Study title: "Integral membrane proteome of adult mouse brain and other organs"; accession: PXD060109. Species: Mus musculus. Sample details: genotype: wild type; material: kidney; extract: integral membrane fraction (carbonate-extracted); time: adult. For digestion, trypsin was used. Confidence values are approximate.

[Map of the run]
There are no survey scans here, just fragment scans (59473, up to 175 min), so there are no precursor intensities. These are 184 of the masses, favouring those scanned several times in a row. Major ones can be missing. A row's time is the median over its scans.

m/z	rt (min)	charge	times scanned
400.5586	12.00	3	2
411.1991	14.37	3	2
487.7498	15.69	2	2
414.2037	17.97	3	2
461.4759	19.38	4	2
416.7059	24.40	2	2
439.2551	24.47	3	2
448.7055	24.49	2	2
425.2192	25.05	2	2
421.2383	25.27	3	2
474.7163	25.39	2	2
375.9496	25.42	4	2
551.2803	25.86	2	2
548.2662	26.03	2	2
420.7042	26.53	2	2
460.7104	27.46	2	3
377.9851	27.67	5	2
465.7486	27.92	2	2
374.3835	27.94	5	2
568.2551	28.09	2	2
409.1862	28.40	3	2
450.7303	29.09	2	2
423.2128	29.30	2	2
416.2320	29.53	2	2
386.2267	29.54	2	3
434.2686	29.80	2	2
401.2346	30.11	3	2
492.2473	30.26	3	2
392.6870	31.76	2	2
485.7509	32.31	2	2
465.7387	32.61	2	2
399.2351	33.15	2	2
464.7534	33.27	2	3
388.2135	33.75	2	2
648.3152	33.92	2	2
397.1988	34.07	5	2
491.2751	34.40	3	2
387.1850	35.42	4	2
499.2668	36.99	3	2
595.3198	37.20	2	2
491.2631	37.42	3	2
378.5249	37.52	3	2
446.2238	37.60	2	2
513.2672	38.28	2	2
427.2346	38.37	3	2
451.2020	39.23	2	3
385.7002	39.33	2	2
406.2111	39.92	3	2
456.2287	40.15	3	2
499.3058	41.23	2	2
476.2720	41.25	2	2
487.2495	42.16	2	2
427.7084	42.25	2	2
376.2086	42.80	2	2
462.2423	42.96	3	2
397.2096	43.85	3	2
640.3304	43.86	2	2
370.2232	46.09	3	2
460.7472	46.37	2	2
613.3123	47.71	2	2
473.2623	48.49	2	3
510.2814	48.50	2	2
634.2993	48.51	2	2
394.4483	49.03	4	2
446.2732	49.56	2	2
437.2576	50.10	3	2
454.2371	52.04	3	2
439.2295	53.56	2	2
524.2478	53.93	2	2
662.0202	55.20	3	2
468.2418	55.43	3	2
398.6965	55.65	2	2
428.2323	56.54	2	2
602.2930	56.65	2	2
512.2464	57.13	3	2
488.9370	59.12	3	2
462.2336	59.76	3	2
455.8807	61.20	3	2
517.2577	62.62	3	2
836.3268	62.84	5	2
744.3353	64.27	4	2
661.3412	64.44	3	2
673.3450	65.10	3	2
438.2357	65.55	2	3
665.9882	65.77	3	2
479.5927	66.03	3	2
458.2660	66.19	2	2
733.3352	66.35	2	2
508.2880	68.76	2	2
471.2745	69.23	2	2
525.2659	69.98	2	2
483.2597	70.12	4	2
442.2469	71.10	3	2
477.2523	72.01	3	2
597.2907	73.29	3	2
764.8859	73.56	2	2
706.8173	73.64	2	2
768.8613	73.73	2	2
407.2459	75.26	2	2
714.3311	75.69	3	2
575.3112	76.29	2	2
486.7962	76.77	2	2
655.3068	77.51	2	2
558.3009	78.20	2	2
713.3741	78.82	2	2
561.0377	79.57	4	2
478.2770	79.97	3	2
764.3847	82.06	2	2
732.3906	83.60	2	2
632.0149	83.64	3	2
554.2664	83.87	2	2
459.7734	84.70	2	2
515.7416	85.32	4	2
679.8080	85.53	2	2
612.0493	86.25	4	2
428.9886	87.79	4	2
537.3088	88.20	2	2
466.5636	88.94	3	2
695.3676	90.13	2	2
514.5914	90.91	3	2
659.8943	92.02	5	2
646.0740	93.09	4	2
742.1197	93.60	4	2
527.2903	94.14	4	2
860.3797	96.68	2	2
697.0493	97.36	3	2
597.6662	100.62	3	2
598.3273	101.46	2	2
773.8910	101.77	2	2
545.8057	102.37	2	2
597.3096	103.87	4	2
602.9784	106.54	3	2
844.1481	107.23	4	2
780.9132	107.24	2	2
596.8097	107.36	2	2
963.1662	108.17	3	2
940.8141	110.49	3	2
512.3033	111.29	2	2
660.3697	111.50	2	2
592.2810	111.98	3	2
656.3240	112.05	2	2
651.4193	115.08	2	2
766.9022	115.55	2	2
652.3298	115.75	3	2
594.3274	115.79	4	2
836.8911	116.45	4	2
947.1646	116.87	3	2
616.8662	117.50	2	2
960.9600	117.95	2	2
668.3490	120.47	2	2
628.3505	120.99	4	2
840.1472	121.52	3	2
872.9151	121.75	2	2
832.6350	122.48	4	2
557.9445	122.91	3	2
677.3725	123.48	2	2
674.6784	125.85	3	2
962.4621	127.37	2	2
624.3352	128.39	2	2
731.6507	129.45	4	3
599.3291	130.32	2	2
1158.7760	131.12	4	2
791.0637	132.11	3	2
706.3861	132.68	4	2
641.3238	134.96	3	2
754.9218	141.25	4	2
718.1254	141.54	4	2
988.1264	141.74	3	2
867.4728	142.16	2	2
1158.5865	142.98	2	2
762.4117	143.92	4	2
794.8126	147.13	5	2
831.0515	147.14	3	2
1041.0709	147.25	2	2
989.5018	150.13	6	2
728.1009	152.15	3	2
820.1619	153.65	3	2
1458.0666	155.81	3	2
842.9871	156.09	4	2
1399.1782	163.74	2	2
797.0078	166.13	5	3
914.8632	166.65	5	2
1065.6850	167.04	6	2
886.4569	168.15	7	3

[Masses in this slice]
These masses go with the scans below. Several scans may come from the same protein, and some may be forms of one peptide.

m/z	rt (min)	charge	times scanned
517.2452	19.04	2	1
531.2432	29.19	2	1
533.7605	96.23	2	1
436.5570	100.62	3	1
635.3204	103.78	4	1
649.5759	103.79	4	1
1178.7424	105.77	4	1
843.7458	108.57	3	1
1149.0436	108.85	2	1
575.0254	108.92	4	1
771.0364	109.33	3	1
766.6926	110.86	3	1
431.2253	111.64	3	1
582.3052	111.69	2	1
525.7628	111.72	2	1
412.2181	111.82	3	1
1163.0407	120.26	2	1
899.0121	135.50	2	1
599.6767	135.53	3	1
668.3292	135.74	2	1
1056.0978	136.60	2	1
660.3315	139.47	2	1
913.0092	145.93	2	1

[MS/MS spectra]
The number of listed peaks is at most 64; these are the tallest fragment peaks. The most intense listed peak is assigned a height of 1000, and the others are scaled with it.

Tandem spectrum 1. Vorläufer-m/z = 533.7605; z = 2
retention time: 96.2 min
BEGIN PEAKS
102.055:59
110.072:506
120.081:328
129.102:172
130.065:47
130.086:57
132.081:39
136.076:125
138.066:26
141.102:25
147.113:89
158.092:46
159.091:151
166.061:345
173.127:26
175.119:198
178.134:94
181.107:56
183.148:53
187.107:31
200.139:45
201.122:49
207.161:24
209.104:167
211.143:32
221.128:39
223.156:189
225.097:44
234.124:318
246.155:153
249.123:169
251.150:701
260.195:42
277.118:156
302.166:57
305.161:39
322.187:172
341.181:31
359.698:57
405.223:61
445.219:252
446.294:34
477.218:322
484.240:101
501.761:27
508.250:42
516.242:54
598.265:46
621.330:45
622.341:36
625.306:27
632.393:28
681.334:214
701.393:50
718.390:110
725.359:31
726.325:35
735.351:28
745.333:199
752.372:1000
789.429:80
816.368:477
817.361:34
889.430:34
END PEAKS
Ions assigned:
752.372: y6-CH4SO
251.150: b2
110.072: imm. H
816.368: y6
120.081: imm. F
477.218: y7++
445.219: y7-CH4SO++
681.334: y5-CH4SO
745.333: b6
175.119: y1
223.156: a2
322.187: b3
405.223: y3-CH4SO
102.055: imm. E
598.265: y4
158.092: y1-NH3
305.161: y2-NH3
889.430: y7-CH4SO
501.761: prec-CH4SO++
Top candidate: LHAFEM[Oxidation]FR, probability 0.99

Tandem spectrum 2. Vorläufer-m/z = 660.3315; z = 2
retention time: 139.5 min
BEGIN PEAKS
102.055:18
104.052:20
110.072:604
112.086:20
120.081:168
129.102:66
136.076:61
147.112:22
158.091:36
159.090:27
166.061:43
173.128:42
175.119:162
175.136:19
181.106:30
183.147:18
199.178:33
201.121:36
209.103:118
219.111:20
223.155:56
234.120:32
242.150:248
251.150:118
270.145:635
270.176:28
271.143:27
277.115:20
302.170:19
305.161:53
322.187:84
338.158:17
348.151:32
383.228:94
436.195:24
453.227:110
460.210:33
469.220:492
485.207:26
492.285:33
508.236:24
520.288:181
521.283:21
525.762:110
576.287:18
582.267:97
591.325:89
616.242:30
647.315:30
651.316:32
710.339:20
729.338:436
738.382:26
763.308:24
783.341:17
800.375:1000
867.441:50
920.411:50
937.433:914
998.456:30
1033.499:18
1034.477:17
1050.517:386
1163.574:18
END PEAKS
Ions assigned:
800.375: y6
937.433: y7
270.145: b3
110.072: imm. H
469.220: y7++
729.338: y5
1050.517: y8
242.150: a3
520.288: b5
120.081: imm. F
175.119: y1
251.150: int LH
209.103: int HA
453.227: y3
525.762: y8++
582.267: y4
383.228: b4
591.325: b6
322.187: y2
223.155: int LH-CO
305.161: y2-NH3
867.441: b8
920.411: y7-NH3
158.091: y1-NH3
460.210: y7-H2O++
181.106: int HA-CO
219.111: int AF
104.052: imm. M
112.086: imm. R-NH3
1033.499: y8-NH3
102.055: imm. E
783.341: y6-NH3
Top candidate: [Formyl]-GAILHAFEMFR, probability 0.85

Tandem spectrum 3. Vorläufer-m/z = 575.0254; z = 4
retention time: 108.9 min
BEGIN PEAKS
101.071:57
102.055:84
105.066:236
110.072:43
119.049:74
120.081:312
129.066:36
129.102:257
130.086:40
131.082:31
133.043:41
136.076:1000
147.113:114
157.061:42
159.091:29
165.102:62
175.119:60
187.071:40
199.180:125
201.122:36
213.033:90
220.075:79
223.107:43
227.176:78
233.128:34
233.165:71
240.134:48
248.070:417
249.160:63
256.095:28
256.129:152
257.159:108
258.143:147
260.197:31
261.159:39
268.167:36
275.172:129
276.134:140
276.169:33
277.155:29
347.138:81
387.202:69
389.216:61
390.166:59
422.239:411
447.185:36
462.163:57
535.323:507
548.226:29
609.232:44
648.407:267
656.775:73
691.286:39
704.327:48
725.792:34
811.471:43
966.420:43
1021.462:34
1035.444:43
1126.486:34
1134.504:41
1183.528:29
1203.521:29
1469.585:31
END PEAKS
Ions assigned:
136.076: imm. Y
535.323: y4
248.070: b2
422.239: y3
120.081: imm. F
648.407: y5
129.102: y1-H2O
258.143: y2-NH3
276.134: int FQ
275.172: y2
199.180: int II-CO
147.113: y1
257.159: y2-H2O
102.055: imm. E
347.138: b3
220.075: a2
227.176: int II
656.775: b11++
233.165: int IF-CO
249.160: int YI-CO
389.216: int KPY
390.166: int PYE
101.071: imm. Q
462.163: b4
609.232: b5
811.471: y6
133.043: imm. C(cam)
187.071: int EG
130.086: y1-NH3
261.159: int IF
691.286: b12-H2O++
447.185: int PYEG
268.167: y4++
1126.486: b9
276.169: int FK
1469.585: b13-NH3
277.155: int YI
Top candidate: SC[Carbamidomethyl]VDFKPYEGESSYIIFQK, probability 0.99

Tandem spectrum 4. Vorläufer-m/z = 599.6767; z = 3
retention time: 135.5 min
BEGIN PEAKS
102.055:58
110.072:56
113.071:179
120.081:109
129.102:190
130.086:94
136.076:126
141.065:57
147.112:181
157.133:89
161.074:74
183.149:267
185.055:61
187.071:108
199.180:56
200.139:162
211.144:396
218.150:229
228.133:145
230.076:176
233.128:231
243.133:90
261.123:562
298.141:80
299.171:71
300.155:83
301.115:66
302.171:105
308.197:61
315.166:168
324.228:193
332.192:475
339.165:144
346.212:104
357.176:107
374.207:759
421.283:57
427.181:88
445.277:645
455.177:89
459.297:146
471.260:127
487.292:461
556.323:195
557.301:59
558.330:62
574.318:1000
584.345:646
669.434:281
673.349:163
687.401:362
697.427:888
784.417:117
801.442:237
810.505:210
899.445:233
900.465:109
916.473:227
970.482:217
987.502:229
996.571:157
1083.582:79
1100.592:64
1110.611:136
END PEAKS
Ions assigned:
574.318: y5
697.427: b6
374.207: int IPY
584.345: b5
445.277: y4
261.123: int PY
332.192: y3
487.292: int IPYI
211.144: b2
687.401: y6
669.434: a6
183.149: a2
801.442: y7
899.445: y8-NH3
233.128: int PY-CO
218.150: y2
987.502: y9
916.473: y8
970.482: y9-NH3
810.505: b7
324.228: b3
129.102: y1-H2O
147.112: y1
230.076: int DN
315.166: y3-NH3
200.139: y2-H2O
996.571: b9
228.133: int NL
339.165: int NLE-H2O
1110.611: b10
471.260: int PIPY
136.076: imm. Y
784.417: y7-NH3
187.071: int AD
357.176: int NLE
130.086: y1-NH3
243.133: int LE
300.155: int LAD
299.171: int LNA
301.115: int ADN
1100.592: y10
558.330: int PYILA
308.197: int PIP
102.055: imm. E
421.283: b4
Top candidate: LPIPYILADNLELNAK, probability 0.98

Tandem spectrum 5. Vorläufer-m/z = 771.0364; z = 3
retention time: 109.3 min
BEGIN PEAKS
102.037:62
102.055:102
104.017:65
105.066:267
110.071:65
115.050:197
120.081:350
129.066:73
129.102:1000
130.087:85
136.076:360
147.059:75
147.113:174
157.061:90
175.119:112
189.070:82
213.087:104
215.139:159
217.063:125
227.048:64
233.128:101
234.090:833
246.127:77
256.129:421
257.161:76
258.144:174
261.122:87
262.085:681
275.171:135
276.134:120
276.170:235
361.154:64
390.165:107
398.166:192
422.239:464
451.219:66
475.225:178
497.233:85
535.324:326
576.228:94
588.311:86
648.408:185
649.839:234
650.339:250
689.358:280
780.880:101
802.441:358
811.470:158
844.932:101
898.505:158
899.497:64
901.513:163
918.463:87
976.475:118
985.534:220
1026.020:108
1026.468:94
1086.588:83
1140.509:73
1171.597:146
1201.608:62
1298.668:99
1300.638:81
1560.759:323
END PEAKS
Relative to scan 3, the neutral mass is about 14.01 Da heavier. Shared peaks include scan 3's y1, y2, y3, y4, y5 and y6. Shifted by that mass: that scan's b2 to 262.085, b3 to 361.154, b9 to 1140.509.
Ions assigned:
129.102: y1-H2O
234.090: a2
262.085: b2
422.239: y3
136.076: imm. Y
120.081: imm. F
535.324: y4
1560.759: y13
276.170: int FK
985.534: y8
648.408: y5
147.113: y1
258.144: y2-NH3
811.470: y6
898.505: y7
1171.597: y10
275.171: y2
276.134: int FQ
390.165: int PYE
102.055: imm. E
233.128: int PY-CO
844.932: y14++
780.880: y13++
576.228: int PYEGE
918.463: y15++
261.122: int PY
130.087: y1-NH3
1300.638: y11
257.161: y2-H2O
1140.509: b9
451.219: int SSYI
361.154: b3
Top candidate: SC[Propionamide]VDFKPYEGESSYIIFQK, probability 0.75

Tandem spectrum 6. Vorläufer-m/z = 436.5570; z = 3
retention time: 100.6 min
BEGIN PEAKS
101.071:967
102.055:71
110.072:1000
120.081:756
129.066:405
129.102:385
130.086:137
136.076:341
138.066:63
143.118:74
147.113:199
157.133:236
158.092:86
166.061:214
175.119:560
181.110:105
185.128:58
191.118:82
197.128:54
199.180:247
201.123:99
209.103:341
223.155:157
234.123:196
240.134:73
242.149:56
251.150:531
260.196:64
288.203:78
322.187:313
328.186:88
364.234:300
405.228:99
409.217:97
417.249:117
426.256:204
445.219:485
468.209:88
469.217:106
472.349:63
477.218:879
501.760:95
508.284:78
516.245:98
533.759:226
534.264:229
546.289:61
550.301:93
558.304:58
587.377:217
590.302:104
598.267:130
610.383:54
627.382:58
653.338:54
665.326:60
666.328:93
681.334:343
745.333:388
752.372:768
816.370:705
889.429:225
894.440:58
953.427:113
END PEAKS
Against scan 1, this peptide measures about 241.14 Da heavier. The peaks in common include scan 1's y1, y4, y6 and y7++.
Ions assigned:
110.072: imm. H
101.071: a2
477.218: y7++
752.372: y6-CH4SO
120.081: imm. F
816.370: y6
175.119: y1
251.150: int LH
445.219: y7-CH4SO++
129.066: b2
745.333: y5
681.334: y5-CH4SO
209.103: int HA
322.187: y2
364.234: int ILH
157.133: int AI-CO
534.264: y4-CH4SO
533.759: y8++
889.429: y7-CH4SO
223.155: int LH-CO
598.267: y4
953.427: y7
469.217: y3
181.110: int HA-CO
590.302: y9++
501.760: y8-CH4SO++
468.209: y7-H2O++
158.092: y1-NH3
102.055: imm. E
558.304: y9-CH4SO++
185.128: int AI
242.149: b3
Top candidate: GAILHAFEM[Oxidation]FR, probability 0.99

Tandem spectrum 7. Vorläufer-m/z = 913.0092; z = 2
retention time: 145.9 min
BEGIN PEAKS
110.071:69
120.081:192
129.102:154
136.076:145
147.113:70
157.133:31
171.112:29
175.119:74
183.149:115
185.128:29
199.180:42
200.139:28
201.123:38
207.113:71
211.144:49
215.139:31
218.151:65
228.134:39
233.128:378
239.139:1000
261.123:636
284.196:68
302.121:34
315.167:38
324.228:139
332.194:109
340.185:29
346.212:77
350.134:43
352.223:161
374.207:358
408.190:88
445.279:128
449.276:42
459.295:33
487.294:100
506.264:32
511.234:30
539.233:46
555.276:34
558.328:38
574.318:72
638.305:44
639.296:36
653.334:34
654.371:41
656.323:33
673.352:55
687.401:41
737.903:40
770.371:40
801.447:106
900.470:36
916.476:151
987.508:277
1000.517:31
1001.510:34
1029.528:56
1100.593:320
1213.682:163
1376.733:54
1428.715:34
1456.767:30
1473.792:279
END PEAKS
Against scan 4, this peptide measures about 28.00 Da heavier. Recurring here: that scan's y3, y4, y5, y6, y7, y8, y9 and y10. Shifted by that mass: that scan's b2 to 239.139, b3 to 352.223, b4 to 449.276.
Ions assigned:
239.139: b2
261.123: int PY
233.128: int PY-CO
374.207: int IPY
1100.593: y10
1473.792: y13
987.508: y9
1213.682: y11
352.223: b3
129.102: y1-H2O
916.476: y8
136.076: imm. Y
324.228: a3
445.279: y4
332.194: y3
801.447: y7
487.294: int IPYI
574.318: y5
147.113: y1
218.151: y2
673.352: int PYILAD
1376.733: y12
211.144: a2
449.276: b4
687.401: y6
228.134: int NL
201.123: y2-NH3
315.167: y3-NH3
558.328: int PYILA
157.133: int LA-CO
1456.767: y13-NH3
185.128: int LA
200.139: y2-H2O
Top candidate: [Formyl]-LPIPYILADNLELNAK, probability 0.85

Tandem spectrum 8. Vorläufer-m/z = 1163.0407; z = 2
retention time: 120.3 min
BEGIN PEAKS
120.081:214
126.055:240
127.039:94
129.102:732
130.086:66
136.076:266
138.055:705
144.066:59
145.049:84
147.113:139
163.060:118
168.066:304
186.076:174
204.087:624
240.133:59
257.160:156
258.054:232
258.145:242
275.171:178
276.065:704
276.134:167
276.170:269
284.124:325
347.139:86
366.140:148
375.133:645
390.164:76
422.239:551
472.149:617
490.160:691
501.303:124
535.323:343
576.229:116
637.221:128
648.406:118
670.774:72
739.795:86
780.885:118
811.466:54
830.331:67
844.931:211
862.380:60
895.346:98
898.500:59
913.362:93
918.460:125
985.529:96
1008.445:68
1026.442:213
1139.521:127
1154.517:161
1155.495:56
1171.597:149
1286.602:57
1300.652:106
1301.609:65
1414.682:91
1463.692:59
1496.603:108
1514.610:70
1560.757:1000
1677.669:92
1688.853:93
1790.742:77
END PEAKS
Compared with scan 3, this peptide measures about 27.99 Da heavier. The peaks in common include scan 3's y1, y2, y3, y4, y5 and y6. Moved by the same mass, divided by the ion's charge: that scan's b2 to 276.065, b3 to 375.133, b4 to 490.160, b5 to 637.221, b11++ to 670.774.
Ions assigned:
1560.757: y13
129.102: y1-H2O
276.065: b2
490.160: b4
375.133: b3
472.149: b4-H2O
422.239: y3
535.323: y4
276.170: int FK
136.076: imm. Y
258.145: y2-NH3
258.054: b2-H2O
120.081: imm. F
844.931: y14++
275.171: y2
276.134: int FQ
1154.517: prec-NH3++
257.160: y2-H2O
1171.597: y10
147.113: y1
637.221: b5
918.460: y15++
780.885: y13++
648.406: y5
576.229: int PYEGE
1496.603: b13-H2O
1300.652: y11
985.529: y8
1688.853: y14
1677.669: b14
347.139: a3
1790.742: b15
390.164: int PYE
670.774: b11++
1514.610: b13
830.331: b14-H2O++
130.086: y1-NH3
862.380: b7
1463.692: y12
898.500: y7
811.466: y6
Top candidate: [Formyl]-SC[Carbamidomethyl]VDFKPYEGESSYIIFQK, probability 0.90

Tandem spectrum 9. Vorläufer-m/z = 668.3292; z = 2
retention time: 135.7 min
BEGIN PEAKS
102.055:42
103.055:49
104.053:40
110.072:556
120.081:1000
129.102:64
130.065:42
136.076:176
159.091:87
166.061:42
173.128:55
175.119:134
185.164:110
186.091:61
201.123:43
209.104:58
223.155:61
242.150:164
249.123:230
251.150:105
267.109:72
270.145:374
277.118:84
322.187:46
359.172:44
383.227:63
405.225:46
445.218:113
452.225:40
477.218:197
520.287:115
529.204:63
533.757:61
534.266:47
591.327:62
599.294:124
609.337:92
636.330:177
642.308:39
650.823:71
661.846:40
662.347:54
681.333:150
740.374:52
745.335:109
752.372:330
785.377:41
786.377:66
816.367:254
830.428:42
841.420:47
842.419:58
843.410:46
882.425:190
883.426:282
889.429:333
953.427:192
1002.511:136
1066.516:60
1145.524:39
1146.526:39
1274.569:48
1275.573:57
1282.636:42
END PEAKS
Relative to scan 2, this peptide measures about 16.00 Da heavier. Recurring here: that scan's b3, b4, b5, b6, y1 and y2. Moved by the same mass, divided by the ion's charge: scan 2's y5 to 745.335, y6 to 816.367, y7 to 953.427, y7++ to 477.218, y8 to 1066.516.
Ions assigned:
120.081: imm. F
110.072: imm. H
270.145: b3
889.429: y7-CH4SO
752.372: y6-CH4SO
816.367: y6
249.123: int FE-CO
477.218: y7++
953.427: y7
636.330: prec-CH4SO++
242.150: a3
681.333: y5-CH4SO
1002.511: y8-CH4SO
175.119: y1
520.287: b5
445.218: y7-CH4SO++
745.335: y5
251.150: int LH
277.118: int FE
383.227: b4
591.327: b6
223.155: int LH-CO
533.757: y8++
1066.516: y8
209.104: int HA
534.266: y4-CH4SO
405.225: y3-CH4SO
322.187: y2
102.055: imm. E
104.053: imm. M
Top candidate: [Formyl]-GAILHAFEM[Oxidation]FR, probability 0.85

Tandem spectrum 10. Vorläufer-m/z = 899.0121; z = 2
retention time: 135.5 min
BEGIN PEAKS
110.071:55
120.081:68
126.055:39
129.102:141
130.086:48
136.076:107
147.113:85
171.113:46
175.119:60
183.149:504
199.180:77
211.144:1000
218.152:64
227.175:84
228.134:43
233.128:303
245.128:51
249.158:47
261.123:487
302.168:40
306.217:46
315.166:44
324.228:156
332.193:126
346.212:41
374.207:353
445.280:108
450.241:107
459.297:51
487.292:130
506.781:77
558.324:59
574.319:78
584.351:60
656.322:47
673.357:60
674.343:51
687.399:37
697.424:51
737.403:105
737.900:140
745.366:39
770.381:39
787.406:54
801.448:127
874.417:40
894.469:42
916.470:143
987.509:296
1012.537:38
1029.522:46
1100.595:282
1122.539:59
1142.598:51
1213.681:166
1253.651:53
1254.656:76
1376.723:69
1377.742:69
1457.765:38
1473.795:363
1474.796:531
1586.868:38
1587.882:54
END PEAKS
Same neutral mass as scan 4, at another charge and at about the same time. The peaks in common include scan 4's y3, y4, y5, y6, y7, y8, y9 and y10.
Ions assigned:
211.144: b2
1474.796: y13 isotope
183.149: a2
261.123: int PY
1473.795: y13
374.207: int IPY
233.128: int PY-CO
987.509: y9
1100.595: y10
1213.681: y11
324.228: b3
916.470: y8
129.102: y1-H2O
737.900: y13++ isotope
487.292: int IPYI
801.448: y7
332.193: y3
445.280: y4
136.076: imm. Y
737.403: y13++
147.113: y1
227.175: int IL
574.319: y5
199.180: int IL-CO
1376.723: y12
218.152: y2
584.351: b5
673.357: int PYILAD
1587.882: y14 isotope
697.424: b6
130.086: y1-NH3
306.217: b3-H2O
315.166: y3-NH3
228.134: int NL
1586.868: y14
687.399: y6
Top candidate: LPIPYILADNLELNAK, probability 0.99

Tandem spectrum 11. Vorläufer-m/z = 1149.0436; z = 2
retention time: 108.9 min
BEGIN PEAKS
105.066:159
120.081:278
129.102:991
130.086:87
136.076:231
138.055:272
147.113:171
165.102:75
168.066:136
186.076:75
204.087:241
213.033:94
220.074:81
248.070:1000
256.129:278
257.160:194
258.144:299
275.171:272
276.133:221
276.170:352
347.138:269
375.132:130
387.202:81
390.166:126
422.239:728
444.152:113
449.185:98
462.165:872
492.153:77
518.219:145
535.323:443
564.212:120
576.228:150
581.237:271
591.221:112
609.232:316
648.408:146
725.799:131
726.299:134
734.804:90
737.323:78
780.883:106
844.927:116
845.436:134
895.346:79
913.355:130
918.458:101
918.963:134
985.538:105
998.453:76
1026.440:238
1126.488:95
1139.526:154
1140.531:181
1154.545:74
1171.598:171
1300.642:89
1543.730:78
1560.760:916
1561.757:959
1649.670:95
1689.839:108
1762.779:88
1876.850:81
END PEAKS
The same neutral mass as scan 3, in a different charge state and at about the same time. Recurring here: that scan's b4, b5, b9, y1, y2, y3, y4 and y5.
Ions assigned:
248.070: b2
129.102: y1-H2O
1561.757: y13 isotope
1560.760: y13
462.165: b4
422.239: y3
535.323: y4
276.170: int FK
609.232: b5
258.144: y2-NH3
120.081: imm. F
275.171: y2
581.237: a5
347.138: b3
136.076: imm. Y
276.133: int FQ
257.160: y2-H2O
1140.531: prec-NH3++
1171.598: y10
147.113: y1
576.228: int PYEGE
648.408: y5
918.963: y15++ isotope
845.436: y14++ isotope
375.132: int C[Carbamidomethyl]VD
390.166: int PYE
844.927: y14++
444.152: b4-H2O
591.221: b5-H2O
780.883: y13++
985.538: y8
918.458: y15++
1649.670: b14
1126.488: b9
734.804: b13-H2O++
1300.642: y11
130.086: y1-NH3
220.074: a2
737.323: b6
1543.730: y13-NH3
Top candidate: SC[Carbamidomethyl]VDFKPYEGESSYIIFQK, probability 0.99

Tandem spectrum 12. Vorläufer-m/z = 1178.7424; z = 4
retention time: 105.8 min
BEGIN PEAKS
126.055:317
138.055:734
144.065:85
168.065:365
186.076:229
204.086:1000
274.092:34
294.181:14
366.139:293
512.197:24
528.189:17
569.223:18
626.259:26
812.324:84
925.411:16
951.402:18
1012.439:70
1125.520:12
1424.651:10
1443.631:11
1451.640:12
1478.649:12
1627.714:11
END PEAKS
Ions assigned: none
Top candidate: unidentified

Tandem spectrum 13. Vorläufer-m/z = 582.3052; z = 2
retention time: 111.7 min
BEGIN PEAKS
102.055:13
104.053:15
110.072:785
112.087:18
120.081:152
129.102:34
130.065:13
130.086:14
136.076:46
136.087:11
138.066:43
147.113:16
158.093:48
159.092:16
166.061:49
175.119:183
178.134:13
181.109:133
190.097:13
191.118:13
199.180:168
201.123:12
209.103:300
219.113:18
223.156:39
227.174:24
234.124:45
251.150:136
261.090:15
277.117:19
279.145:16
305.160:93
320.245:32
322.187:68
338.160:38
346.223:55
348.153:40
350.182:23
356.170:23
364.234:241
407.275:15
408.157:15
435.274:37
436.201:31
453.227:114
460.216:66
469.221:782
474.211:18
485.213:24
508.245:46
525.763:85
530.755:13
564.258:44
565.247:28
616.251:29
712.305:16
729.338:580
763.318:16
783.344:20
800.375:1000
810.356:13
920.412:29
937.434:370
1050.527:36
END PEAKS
Compared with scan 2, this peptide measures about 156.05 Da lighter. The peaks in common include scan 2's y2, y3, y5, y6, y7, y7++, y8 and y8++. Shifted by that mass: scan 2's b4 to 227.174 (b2 here), b5 to 364.234 (b3 here), b6 to 435.274 (b4 here).
Ions assigned:
800.375: y6
110.072: imm. H
469.221: y7++
729.338: y5
937.434: y7
209.103: int HA
364.234: b3
175.119: y1
199.180: a2
120.081: imm. F
251.150: int LH
181.109: int HA-CO
453.227: y3
305.160: y2-NH3
525.763: y8++
322.187: y2
460.216: y7-H2O++
346.223: b3-H2O
158.093: y1-NH3
564.258: y4-H2O
348.153: int AFE
223.156: int LH-CO
435.274: b4
1050.527: y8
436.201: y3-NH3
920.412: y7-NH3
565.247: y4-NH3
227.174: b2
485.213: int HAFE
356.170: y5-H2O++
783.344: y6-NH3
277.117: int FE
112.087: imm. R-NH3
219.113: int AF
712.305: y5-NH3
407.275: a4
408.157: int FEM
261.090: int EM
104.053: imm. M
191.118: int AF-CO
102.055: imm. E
Top candidate: ILHAFEMFR, probability 0.99

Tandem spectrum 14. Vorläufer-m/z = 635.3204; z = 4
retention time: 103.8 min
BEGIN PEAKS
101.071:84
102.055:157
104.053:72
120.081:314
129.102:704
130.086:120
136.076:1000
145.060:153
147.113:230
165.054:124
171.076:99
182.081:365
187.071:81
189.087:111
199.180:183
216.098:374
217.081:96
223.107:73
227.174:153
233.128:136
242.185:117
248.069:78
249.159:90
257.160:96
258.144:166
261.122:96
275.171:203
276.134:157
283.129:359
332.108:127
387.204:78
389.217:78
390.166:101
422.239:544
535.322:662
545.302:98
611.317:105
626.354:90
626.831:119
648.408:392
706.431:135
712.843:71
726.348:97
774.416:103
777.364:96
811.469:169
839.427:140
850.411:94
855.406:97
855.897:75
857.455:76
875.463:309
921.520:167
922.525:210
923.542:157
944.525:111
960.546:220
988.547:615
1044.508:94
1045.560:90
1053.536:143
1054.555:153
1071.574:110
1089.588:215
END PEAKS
Against scan 11, this peptide measures about 241.18 Da heavier. The peaks in common include scan 11's y1, y2, y3, y4 and y5. Moved by the same mass: scan 11's b5 to 850.411 (b7 here).
Ions assigned:
136.076: imm. Y
129.102: y1-H2O
535.322: y4
422.239: y3
648.408: y5
120.081: imm. F
147.113: y1
275.171: y2
811.469: y6
258.144: y2-NH3
102.055: imm. E
130.086: y1-NH3
242.185: b2
390.166: int PYE
257.160: y2-H2O
777.364: b13++
850.411: b7
101.071: imm. Q
389.217: int KPY
712.843: b12++
Top candidate: LKSC[Carbamidomethyl]VDFKPYEGESSYIIFQK, probability 0.99
Probably co-isolated: SEDVLDYGPFK [z=2] - b2 217.081, b3 332.108, y5 611.317, y6 726.348, y7 839.427

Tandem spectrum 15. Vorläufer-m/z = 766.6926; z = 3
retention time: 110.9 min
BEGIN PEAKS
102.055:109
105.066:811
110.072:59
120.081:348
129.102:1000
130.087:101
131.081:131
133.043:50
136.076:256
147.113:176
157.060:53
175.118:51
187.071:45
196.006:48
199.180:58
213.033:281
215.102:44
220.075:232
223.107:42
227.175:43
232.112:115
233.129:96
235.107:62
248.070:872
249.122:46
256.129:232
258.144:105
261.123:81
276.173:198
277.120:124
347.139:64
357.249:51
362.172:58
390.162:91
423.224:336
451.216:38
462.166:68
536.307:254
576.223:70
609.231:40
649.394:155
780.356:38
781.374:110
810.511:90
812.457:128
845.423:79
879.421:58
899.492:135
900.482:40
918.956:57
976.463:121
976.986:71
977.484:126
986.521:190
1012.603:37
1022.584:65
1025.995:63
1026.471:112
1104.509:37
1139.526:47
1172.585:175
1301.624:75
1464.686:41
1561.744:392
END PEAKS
Against scan 11, the neutral mass is about 0.98 Da heavier. Recurring here: scan 11's b2, b3, b4, b5 and y1. Moved by the same mass: that scan's y3 to 423.224, y4 to 536.307, y5 to 649.394, y8 to 986.521, y10 to 1172.585.
Ions assigned:
129.102: y1-H2O
248.070: b2
1561.744: y13
120.081: imm. F
423.224: y3
136.076: imm. Y
536.307: y4
220.075: a2
986.521: y8
147.113: y1
1172.585: y10
649.394: y5
899.492: y7
812.457: y6
277.120: int FQ[Deamidated]
976.463: y16++
781.374: y13++
102.055: imm. E
258.144: y2-H2O
130.087: y1-NH3
233.129: int PY-CO
261.123: int PY
845.423: y14++
1301.624: y11
462.166: b4
347.139: b3
1025.995: y17++
362.172: int VDF
199.180: int II-CO
918.956: y15++
133.043: imm. C(cam)
249.122: int FQ[Deamidated]-CO
187.071: int EG
215.102: int VD
227.175: int II
1464.686: y12
609.231: b5
451.216: int SSYI
Top candidate: SC[Carbamidomethyl]VDFKPYEGESSYIIFQ[Deamidated]K, probability 0.98

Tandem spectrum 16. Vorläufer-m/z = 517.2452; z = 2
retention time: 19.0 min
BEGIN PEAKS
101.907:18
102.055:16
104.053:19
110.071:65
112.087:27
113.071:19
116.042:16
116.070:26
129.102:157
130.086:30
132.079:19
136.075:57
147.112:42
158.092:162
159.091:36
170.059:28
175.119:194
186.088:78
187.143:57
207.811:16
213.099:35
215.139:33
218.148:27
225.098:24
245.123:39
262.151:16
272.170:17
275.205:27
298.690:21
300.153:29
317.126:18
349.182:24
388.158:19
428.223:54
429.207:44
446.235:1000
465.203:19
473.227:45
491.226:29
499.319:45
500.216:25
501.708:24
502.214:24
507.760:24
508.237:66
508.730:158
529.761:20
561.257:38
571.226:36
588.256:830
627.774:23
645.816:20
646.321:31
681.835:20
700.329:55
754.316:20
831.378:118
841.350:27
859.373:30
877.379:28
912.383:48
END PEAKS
Ions assigned:
446.235: y4
588.256: b5
175.119: y1
158.092: a2
508.730: prec-NH3++
831.378: y7-NH3
186.088: b2
508.237: prec-H2O++
428.223: y4-H2O
473.227: b4
429.207: y4-NH3
245.123: y2-NH3
561.257: y5
571.226: b5-NH3
859.373: b8
112.087: imm. R-NH3
349.182: y3
104.053: imm. M
317.126: b3
262.151: y2
Top candidate: NAMRDPSSR, probability 0.99

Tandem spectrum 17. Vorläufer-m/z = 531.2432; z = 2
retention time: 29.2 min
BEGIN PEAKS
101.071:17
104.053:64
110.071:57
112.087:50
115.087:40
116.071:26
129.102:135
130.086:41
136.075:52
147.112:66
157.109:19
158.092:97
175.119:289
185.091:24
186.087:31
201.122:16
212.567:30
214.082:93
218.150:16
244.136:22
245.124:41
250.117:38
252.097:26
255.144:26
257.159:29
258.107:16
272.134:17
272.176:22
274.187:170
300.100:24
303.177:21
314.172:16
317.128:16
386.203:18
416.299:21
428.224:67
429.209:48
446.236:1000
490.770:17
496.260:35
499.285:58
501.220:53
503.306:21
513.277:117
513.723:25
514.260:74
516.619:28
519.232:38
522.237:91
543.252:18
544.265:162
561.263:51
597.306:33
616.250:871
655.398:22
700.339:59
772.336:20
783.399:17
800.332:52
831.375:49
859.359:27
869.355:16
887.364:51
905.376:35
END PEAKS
Against scan 16, this peptide measures about 28.00 Da heavier. The peaks in common include that scan's y1, y4 and y5. Shifted by that mass: scan 16's b2 to 214.082, b4 to 501.220, b5 to 616.250, b8 to 887.364.
Ions assigned:
446.236: y4
616.250: b5
175.119: y1
158.092: y1-NH3
214.082: b2
522.237: prec-H2O++
428.224: y4-H2O
104.053: imm. M
700.339: y6-NH3
501.220: b4
800.332: b7
561.263: y5
887.364: b8
112.087: imm. R-NH3
831.375: y7-NH3
429.209: y4-NH3
245.124: y2-NH3
186.087: a2
185.091: int PS
772.336: a7
157.109: y1-H2O
543.252: y5-H2O
272.134: int RD
317.128: a3
869.355: b8-H2O
Top candidate: [Formyl]-NAMRDPSSR, probability 0.85

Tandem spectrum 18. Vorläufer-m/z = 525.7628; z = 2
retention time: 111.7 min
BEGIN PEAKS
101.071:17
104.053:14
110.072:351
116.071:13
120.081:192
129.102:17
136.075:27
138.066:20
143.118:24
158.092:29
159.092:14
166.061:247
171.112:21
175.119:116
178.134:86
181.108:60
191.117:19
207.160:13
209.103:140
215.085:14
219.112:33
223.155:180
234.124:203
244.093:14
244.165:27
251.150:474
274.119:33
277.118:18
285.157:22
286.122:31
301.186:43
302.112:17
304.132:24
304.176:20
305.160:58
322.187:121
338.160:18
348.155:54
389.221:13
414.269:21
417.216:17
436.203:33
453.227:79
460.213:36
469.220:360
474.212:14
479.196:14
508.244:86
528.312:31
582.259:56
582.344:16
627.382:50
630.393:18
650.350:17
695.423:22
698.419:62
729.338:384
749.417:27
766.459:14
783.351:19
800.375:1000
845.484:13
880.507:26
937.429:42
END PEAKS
Compared with scan 1, this peptide measures about 16.00 Da lighter. Recurring here: that scan's b2, b3 and y1. Moved by the same mass, divided by the ion's charge: scan 1's b6 to 729.338, y6 to 800.375, y7++ to 469.220.
Ions assigned:
800.375: y6
251.150: b2
729.338: b6
469.220: y7++
110.072: imm. H
120.081: imm. F
223.155: a2
209.103: int HA
322.187: b3
175.119: y1
453.227: y3
181.108: int HA-CO
305.160: y2-NH3
348.155: int AFE
937.429: y7
460.213: y7-H2O++
219.112: int AF
436.203: y3-NH3
158.092: y1-NH3
304.176: b3-H2O
191.117: int AF-CO
783.351: y6-NH3
277.118: int FE
479.196: int AFEM
104.053: imm. M
Top candidate: LHAFEMFR, probability 0.99

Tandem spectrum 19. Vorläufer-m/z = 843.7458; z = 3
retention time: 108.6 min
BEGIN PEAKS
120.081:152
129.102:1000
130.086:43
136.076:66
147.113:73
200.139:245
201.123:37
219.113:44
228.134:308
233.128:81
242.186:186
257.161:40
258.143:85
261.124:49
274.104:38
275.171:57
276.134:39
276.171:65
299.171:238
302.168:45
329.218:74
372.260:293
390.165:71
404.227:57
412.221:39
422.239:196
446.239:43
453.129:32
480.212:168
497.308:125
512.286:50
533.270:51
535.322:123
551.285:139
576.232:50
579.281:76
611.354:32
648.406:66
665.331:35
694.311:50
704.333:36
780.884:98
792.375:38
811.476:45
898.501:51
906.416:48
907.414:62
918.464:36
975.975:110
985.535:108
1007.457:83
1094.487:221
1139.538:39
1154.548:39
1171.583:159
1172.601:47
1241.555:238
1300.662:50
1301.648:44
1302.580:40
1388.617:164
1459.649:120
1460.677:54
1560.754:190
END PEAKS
Compared with scan 14, this peptide measures about 9.04 Da lighter. Shared peaks include scan 14's b2, y1, y2, y3, y4, y5 and y6.
Ions assigned:
129.102: y1-H2O
422.239: y3
1560.754: y13
242.186: b2
480.212: b4
120.081: imm. F
551.285: a5
535.322: y4
975.975: y16++
985.535: y8
780.884: y13++
258.143: y2-NH3
579.281: b5
329.218: b3
147.113: y1
390.165: int PYE
136.076: imm. Y
648.406: y5
275.171: y2
404.227: y3-H2O
898.501: y7
576.232: int PYEGE
694.311: b6
811.476: y6
130.086: y1-NH3
257.161: y2-H2O
274.104: int GES
918.464: y15++
453.129: int SC[Trioxidation]VD
Top candidate: LKSC[Trioxidation]VDFKPYEGESSYIIFQK, probability 0.90

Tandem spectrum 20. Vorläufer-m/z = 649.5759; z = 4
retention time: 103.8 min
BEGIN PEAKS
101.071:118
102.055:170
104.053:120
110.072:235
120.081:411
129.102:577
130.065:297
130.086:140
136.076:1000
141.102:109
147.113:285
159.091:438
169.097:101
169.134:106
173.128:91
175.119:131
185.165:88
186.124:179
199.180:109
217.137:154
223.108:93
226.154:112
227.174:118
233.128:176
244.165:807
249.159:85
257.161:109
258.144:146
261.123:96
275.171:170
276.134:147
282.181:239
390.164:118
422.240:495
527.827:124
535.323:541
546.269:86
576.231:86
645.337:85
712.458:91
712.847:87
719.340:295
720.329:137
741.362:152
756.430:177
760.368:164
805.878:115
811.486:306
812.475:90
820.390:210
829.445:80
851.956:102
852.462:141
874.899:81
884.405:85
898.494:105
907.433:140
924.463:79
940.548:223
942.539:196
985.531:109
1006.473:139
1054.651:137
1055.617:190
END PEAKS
Against scan 14, the neutral mass is about 57.02 Da heavier. The peaks in common include scan 14's y1, y2, y3 and y4. Shifted by that mass, divided by the ion's charge: scan 14's b7 to 907.433, b12++ to 741.362, b13++ to 805.878.
Ions assigned:
136.076: imm. Y
129.102: y1-H2O
535.323: y4
422.240: y3
120.081: imm. F
147.113: y1
282.181: b2-NH3
233.128: int PY-CO
102.055: imm. E
275.171: y2
760.368: b6
741.362: b12++
276.134: int FQ
258.144: y2-NH3
907.433: b7
130.086: y1-NH3
227.174: int II
390.164: int PYE
101.071: imm. Q
805.878: b13++
226.154: int KP
985.531: y8
141.102: b2-H2O++
199.180: int II-CO
257.161: y2-H2O
898.494: y7
261.123: int PY
712.847: b11++
546.269: b4
576.231: int PYEGE
884.405: b15-NH3++
645.337: b5
Top candidate: LK[Carbamidomethyl]SC[Carbamidomethyl]VDFKPYEGESSYIIFQK, probability 0.50 / [Carbamidomethyl]-LKSC[Carbamidomethyl]VDFKPYEGESSYIIFQK, probability 0.20

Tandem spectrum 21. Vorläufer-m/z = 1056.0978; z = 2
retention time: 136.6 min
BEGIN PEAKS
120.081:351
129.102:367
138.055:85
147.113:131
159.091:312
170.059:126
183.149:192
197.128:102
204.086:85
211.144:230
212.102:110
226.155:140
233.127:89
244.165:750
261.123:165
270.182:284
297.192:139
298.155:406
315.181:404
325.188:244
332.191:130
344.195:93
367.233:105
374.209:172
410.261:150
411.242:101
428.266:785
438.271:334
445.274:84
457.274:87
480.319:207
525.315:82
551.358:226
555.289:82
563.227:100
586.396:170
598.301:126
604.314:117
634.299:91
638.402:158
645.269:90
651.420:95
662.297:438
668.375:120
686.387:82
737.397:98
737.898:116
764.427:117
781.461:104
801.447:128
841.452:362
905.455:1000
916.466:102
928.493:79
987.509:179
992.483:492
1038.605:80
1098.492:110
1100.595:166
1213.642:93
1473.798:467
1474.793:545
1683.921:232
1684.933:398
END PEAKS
Compared with scan 10, the neutral mass is about 314.17 Da heavier. Shared peaks include scan 10's y3, y4, y7, y8, y9, y10, y13 and y13++. Shifted by that mass: scan 10's b2 to 525.315 (b4 here), b3 to 638.402 (b5 here).
Ions assigned:
428.266: b3
1474.793: y13 isotope
1473.798: y13
298.155: b2-NH3
315.181: b2
1684.933: y15 isotope
129.102: y1-H2O
159.091: imm. W
1683.921: y15
987.509: y9
374.209: int IPY
1100.595: y10
638.402: b5
410.261: b3-H2O
147.113: y1
332.191: y3
801.447: y7
737.898: y13++ isotope
916.466: y8
411.242: b3-NH3
737.397: y13++
445.274: y4
525.315: b4
Top candidate: WKLPIPYILADNLELNAK, probability 0.99

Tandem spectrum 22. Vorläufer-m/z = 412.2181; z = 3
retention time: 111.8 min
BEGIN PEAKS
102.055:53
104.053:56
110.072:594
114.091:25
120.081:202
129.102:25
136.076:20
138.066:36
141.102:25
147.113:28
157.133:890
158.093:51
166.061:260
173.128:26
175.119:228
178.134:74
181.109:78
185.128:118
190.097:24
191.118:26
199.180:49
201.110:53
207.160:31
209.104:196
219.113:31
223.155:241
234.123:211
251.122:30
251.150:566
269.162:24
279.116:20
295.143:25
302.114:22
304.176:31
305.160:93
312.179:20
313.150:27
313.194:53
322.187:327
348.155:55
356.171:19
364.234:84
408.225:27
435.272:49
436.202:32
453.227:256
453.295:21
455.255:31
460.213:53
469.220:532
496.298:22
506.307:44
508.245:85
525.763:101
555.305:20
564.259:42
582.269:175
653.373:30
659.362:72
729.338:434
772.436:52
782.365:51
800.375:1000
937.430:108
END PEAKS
Relative to scan 13, the neutral mass is about 71.04 Da heavier. Shared peaks include that scan's y1, y2, y3, y5, y6, y7, y7++ and y8++. Moved by the same mass: that scan's b3 to 435.272 (b4 here), b4 to 506.307 (b5 here).
Ions assigned:
800.375: y6
157.133: a2
110.072: imm. H
251.150: int LH
469.220: y7++
729.338: y5
322.187: y2
453.227: y3
223.155: int LH-CO
175.119: y1
120.081: imm. F
209.104: int HA
582.269: y4
185.128: b2
937.430: y7
525.763: y8++
305.160: y2-NH3
364.234: int ILH
181.109: int HA-CO
104.053: imm. M
348.155: int AFE
460.213: y7-H2O++
102.055: imm. E
782.365: y6-H2O
158.093: y1-NH3
435.272: b4
506.307: b5
564.259: y4-H2O
436.202: y3-NH3
219.113: int AF
304.176: y2-H2O
653.373: b6
251.122: int MF-CO
313.150: y7+++
191.118: int AF-CO
279.116: int MF
356.171: y5-H2O++
Top candidate: AILHAFEMFR, probability 0.99

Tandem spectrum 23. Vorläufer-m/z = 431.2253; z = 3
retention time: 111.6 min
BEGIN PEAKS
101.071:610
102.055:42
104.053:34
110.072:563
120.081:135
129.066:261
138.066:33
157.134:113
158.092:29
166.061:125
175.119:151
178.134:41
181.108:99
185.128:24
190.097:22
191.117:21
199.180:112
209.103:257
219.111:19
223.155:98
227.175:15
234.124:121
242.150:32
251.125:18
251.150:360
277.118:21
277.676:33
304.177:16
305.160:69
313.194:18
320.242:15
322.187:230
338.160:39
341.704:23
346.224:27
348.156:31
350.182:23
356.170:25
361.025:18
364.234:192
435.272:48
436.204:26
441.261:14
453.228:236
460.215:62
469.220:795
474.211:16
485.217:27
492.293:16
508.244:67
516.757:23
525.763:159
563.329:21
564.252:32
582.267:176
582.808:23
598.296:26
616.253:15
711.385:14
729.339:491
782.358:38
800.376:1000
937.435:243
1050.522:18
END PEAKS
Against scan 6, this peptide measures about 16.00 Da lighter. The peaks in common include that scan's b2, b3, y1 and y2. Shifted by that mass: that scan's y3 to 453.228, y4 to 582.267, y5 to 729.339, y6 to 800.376, y7 to 937.435.
Ions assigned:
800.376: y6
469.220: y7++
101.071: a2
110.072: imm. H
729.339: y5
251.150: int LH
129.066: b2
209.103: int HA
937.435: y7
453.228: y3
322.187: y2
364.234: int ILH
582.267: y4
525.763: y8++
175.119: y1
120.081: imm. F
157.134: int AI-CO
199.180: int IL-CO
181.108: int HA-CO
223.155: int LH-CO
305.160: y2-NH3
460.215: y7-H2O++
435.272: int AILH
102.055: imm. E
782.358: y6-H2O
104.053: imm. M
242.150: b3
348.156: int AFE
158.092: y1-NH3
485.217: int HAFE
436.204: y3-NH3
356.170: y5-H2O++
185.128: int AI
516.757: y8-H2O++
191.117: int AF-CO
563.329: b6
277.118: int FE
219.111: int AF
1050.522: y8
304.177: y2-H2O
492.293: b5
227.175: int IL
Top candidate: GAILHAFEMFR, probability 0.99

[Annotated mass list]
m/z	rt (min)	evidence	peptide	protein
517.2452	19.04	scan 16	NAMRDPSSR	Mep1a
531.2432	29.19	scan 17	[Formyl]-NAMRDPSSR	Mep1a
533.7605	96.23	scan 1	LHAFEM[Oxidation]FR	Mep1a
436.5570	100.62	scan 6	GAILHAFEM[Oxidation]FR	Mep1a
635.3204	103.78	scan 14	LKSC[Carbamidomethyl]VDFKPYEGESSYIIFQK	Mep1a
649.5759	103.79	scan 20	LK[Carbamidomethyl]SC[Carbamidomethyl]VDFKPYEGESSYIIFQK (uncertain)	Mep1a, if the peptide is right
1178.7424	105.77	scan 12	no label	-
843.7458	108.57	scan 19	LKSC[Trioxidation]VDFKPYEGESSYIIFQK	Mep1a
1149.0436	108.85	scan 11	SC[Carbamidomethyl]VDFKPYEGESSYIIFQK	Mep1a
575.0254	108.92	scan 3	SC[Carbamidomethyl]VDFKPYEGESSYIIFQK	Mep1a
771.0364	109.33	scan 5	SC[Propionamide]VDFKPYEGESSYIIFQK (uncertain)	Mep1a, if the peptide is right
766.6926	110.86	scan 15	SC[Carbamidomethyl]VDFKPYEGESSYIIFQ[Deamidated]K	Mep1a
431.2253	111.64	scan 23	GAILHAFEMFR	Mep1a
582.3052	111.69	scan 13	ILHAFEMFR	Mep1a
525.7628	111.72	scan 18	LHAFEMFR	Mep1a
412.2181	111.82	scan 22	AILHAFEMFR	Mep1a
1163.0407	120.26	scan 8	[Formyl]-SC[Carbamidomethyl]VDFKPYEGESSYIIFQK	Mep1a
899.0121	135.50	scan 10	LPIPYILADNLELNAK	Mep1a
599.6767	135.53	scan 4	LPIPYILADNLELNAK	Mep1a
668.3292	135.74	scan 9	[Formyl]-GAILHAFEM[Oxidation]FR	Mep1a
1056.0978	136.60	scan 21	WKLPIPYILADNLELNAK	Mep1a
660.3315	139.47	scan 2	[Formyl]-GAILHAFEMFR	Mep1a
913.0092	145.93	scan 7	[Formyl]-LPIPYILADNLELNAK	Mep1a

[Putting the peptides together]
- Scans 1, 2, 3, 4, 6, 7, 8, 9, 10, 11, 13, 14, 15, 16, 17, 18, 19, 21, 22 and 23: 9 peptides of Meprin A subunit alpha (Mep1a, P28825). These scans cover residues 65-123 of its 747 residues. Scans 5 and 20 may belong here too.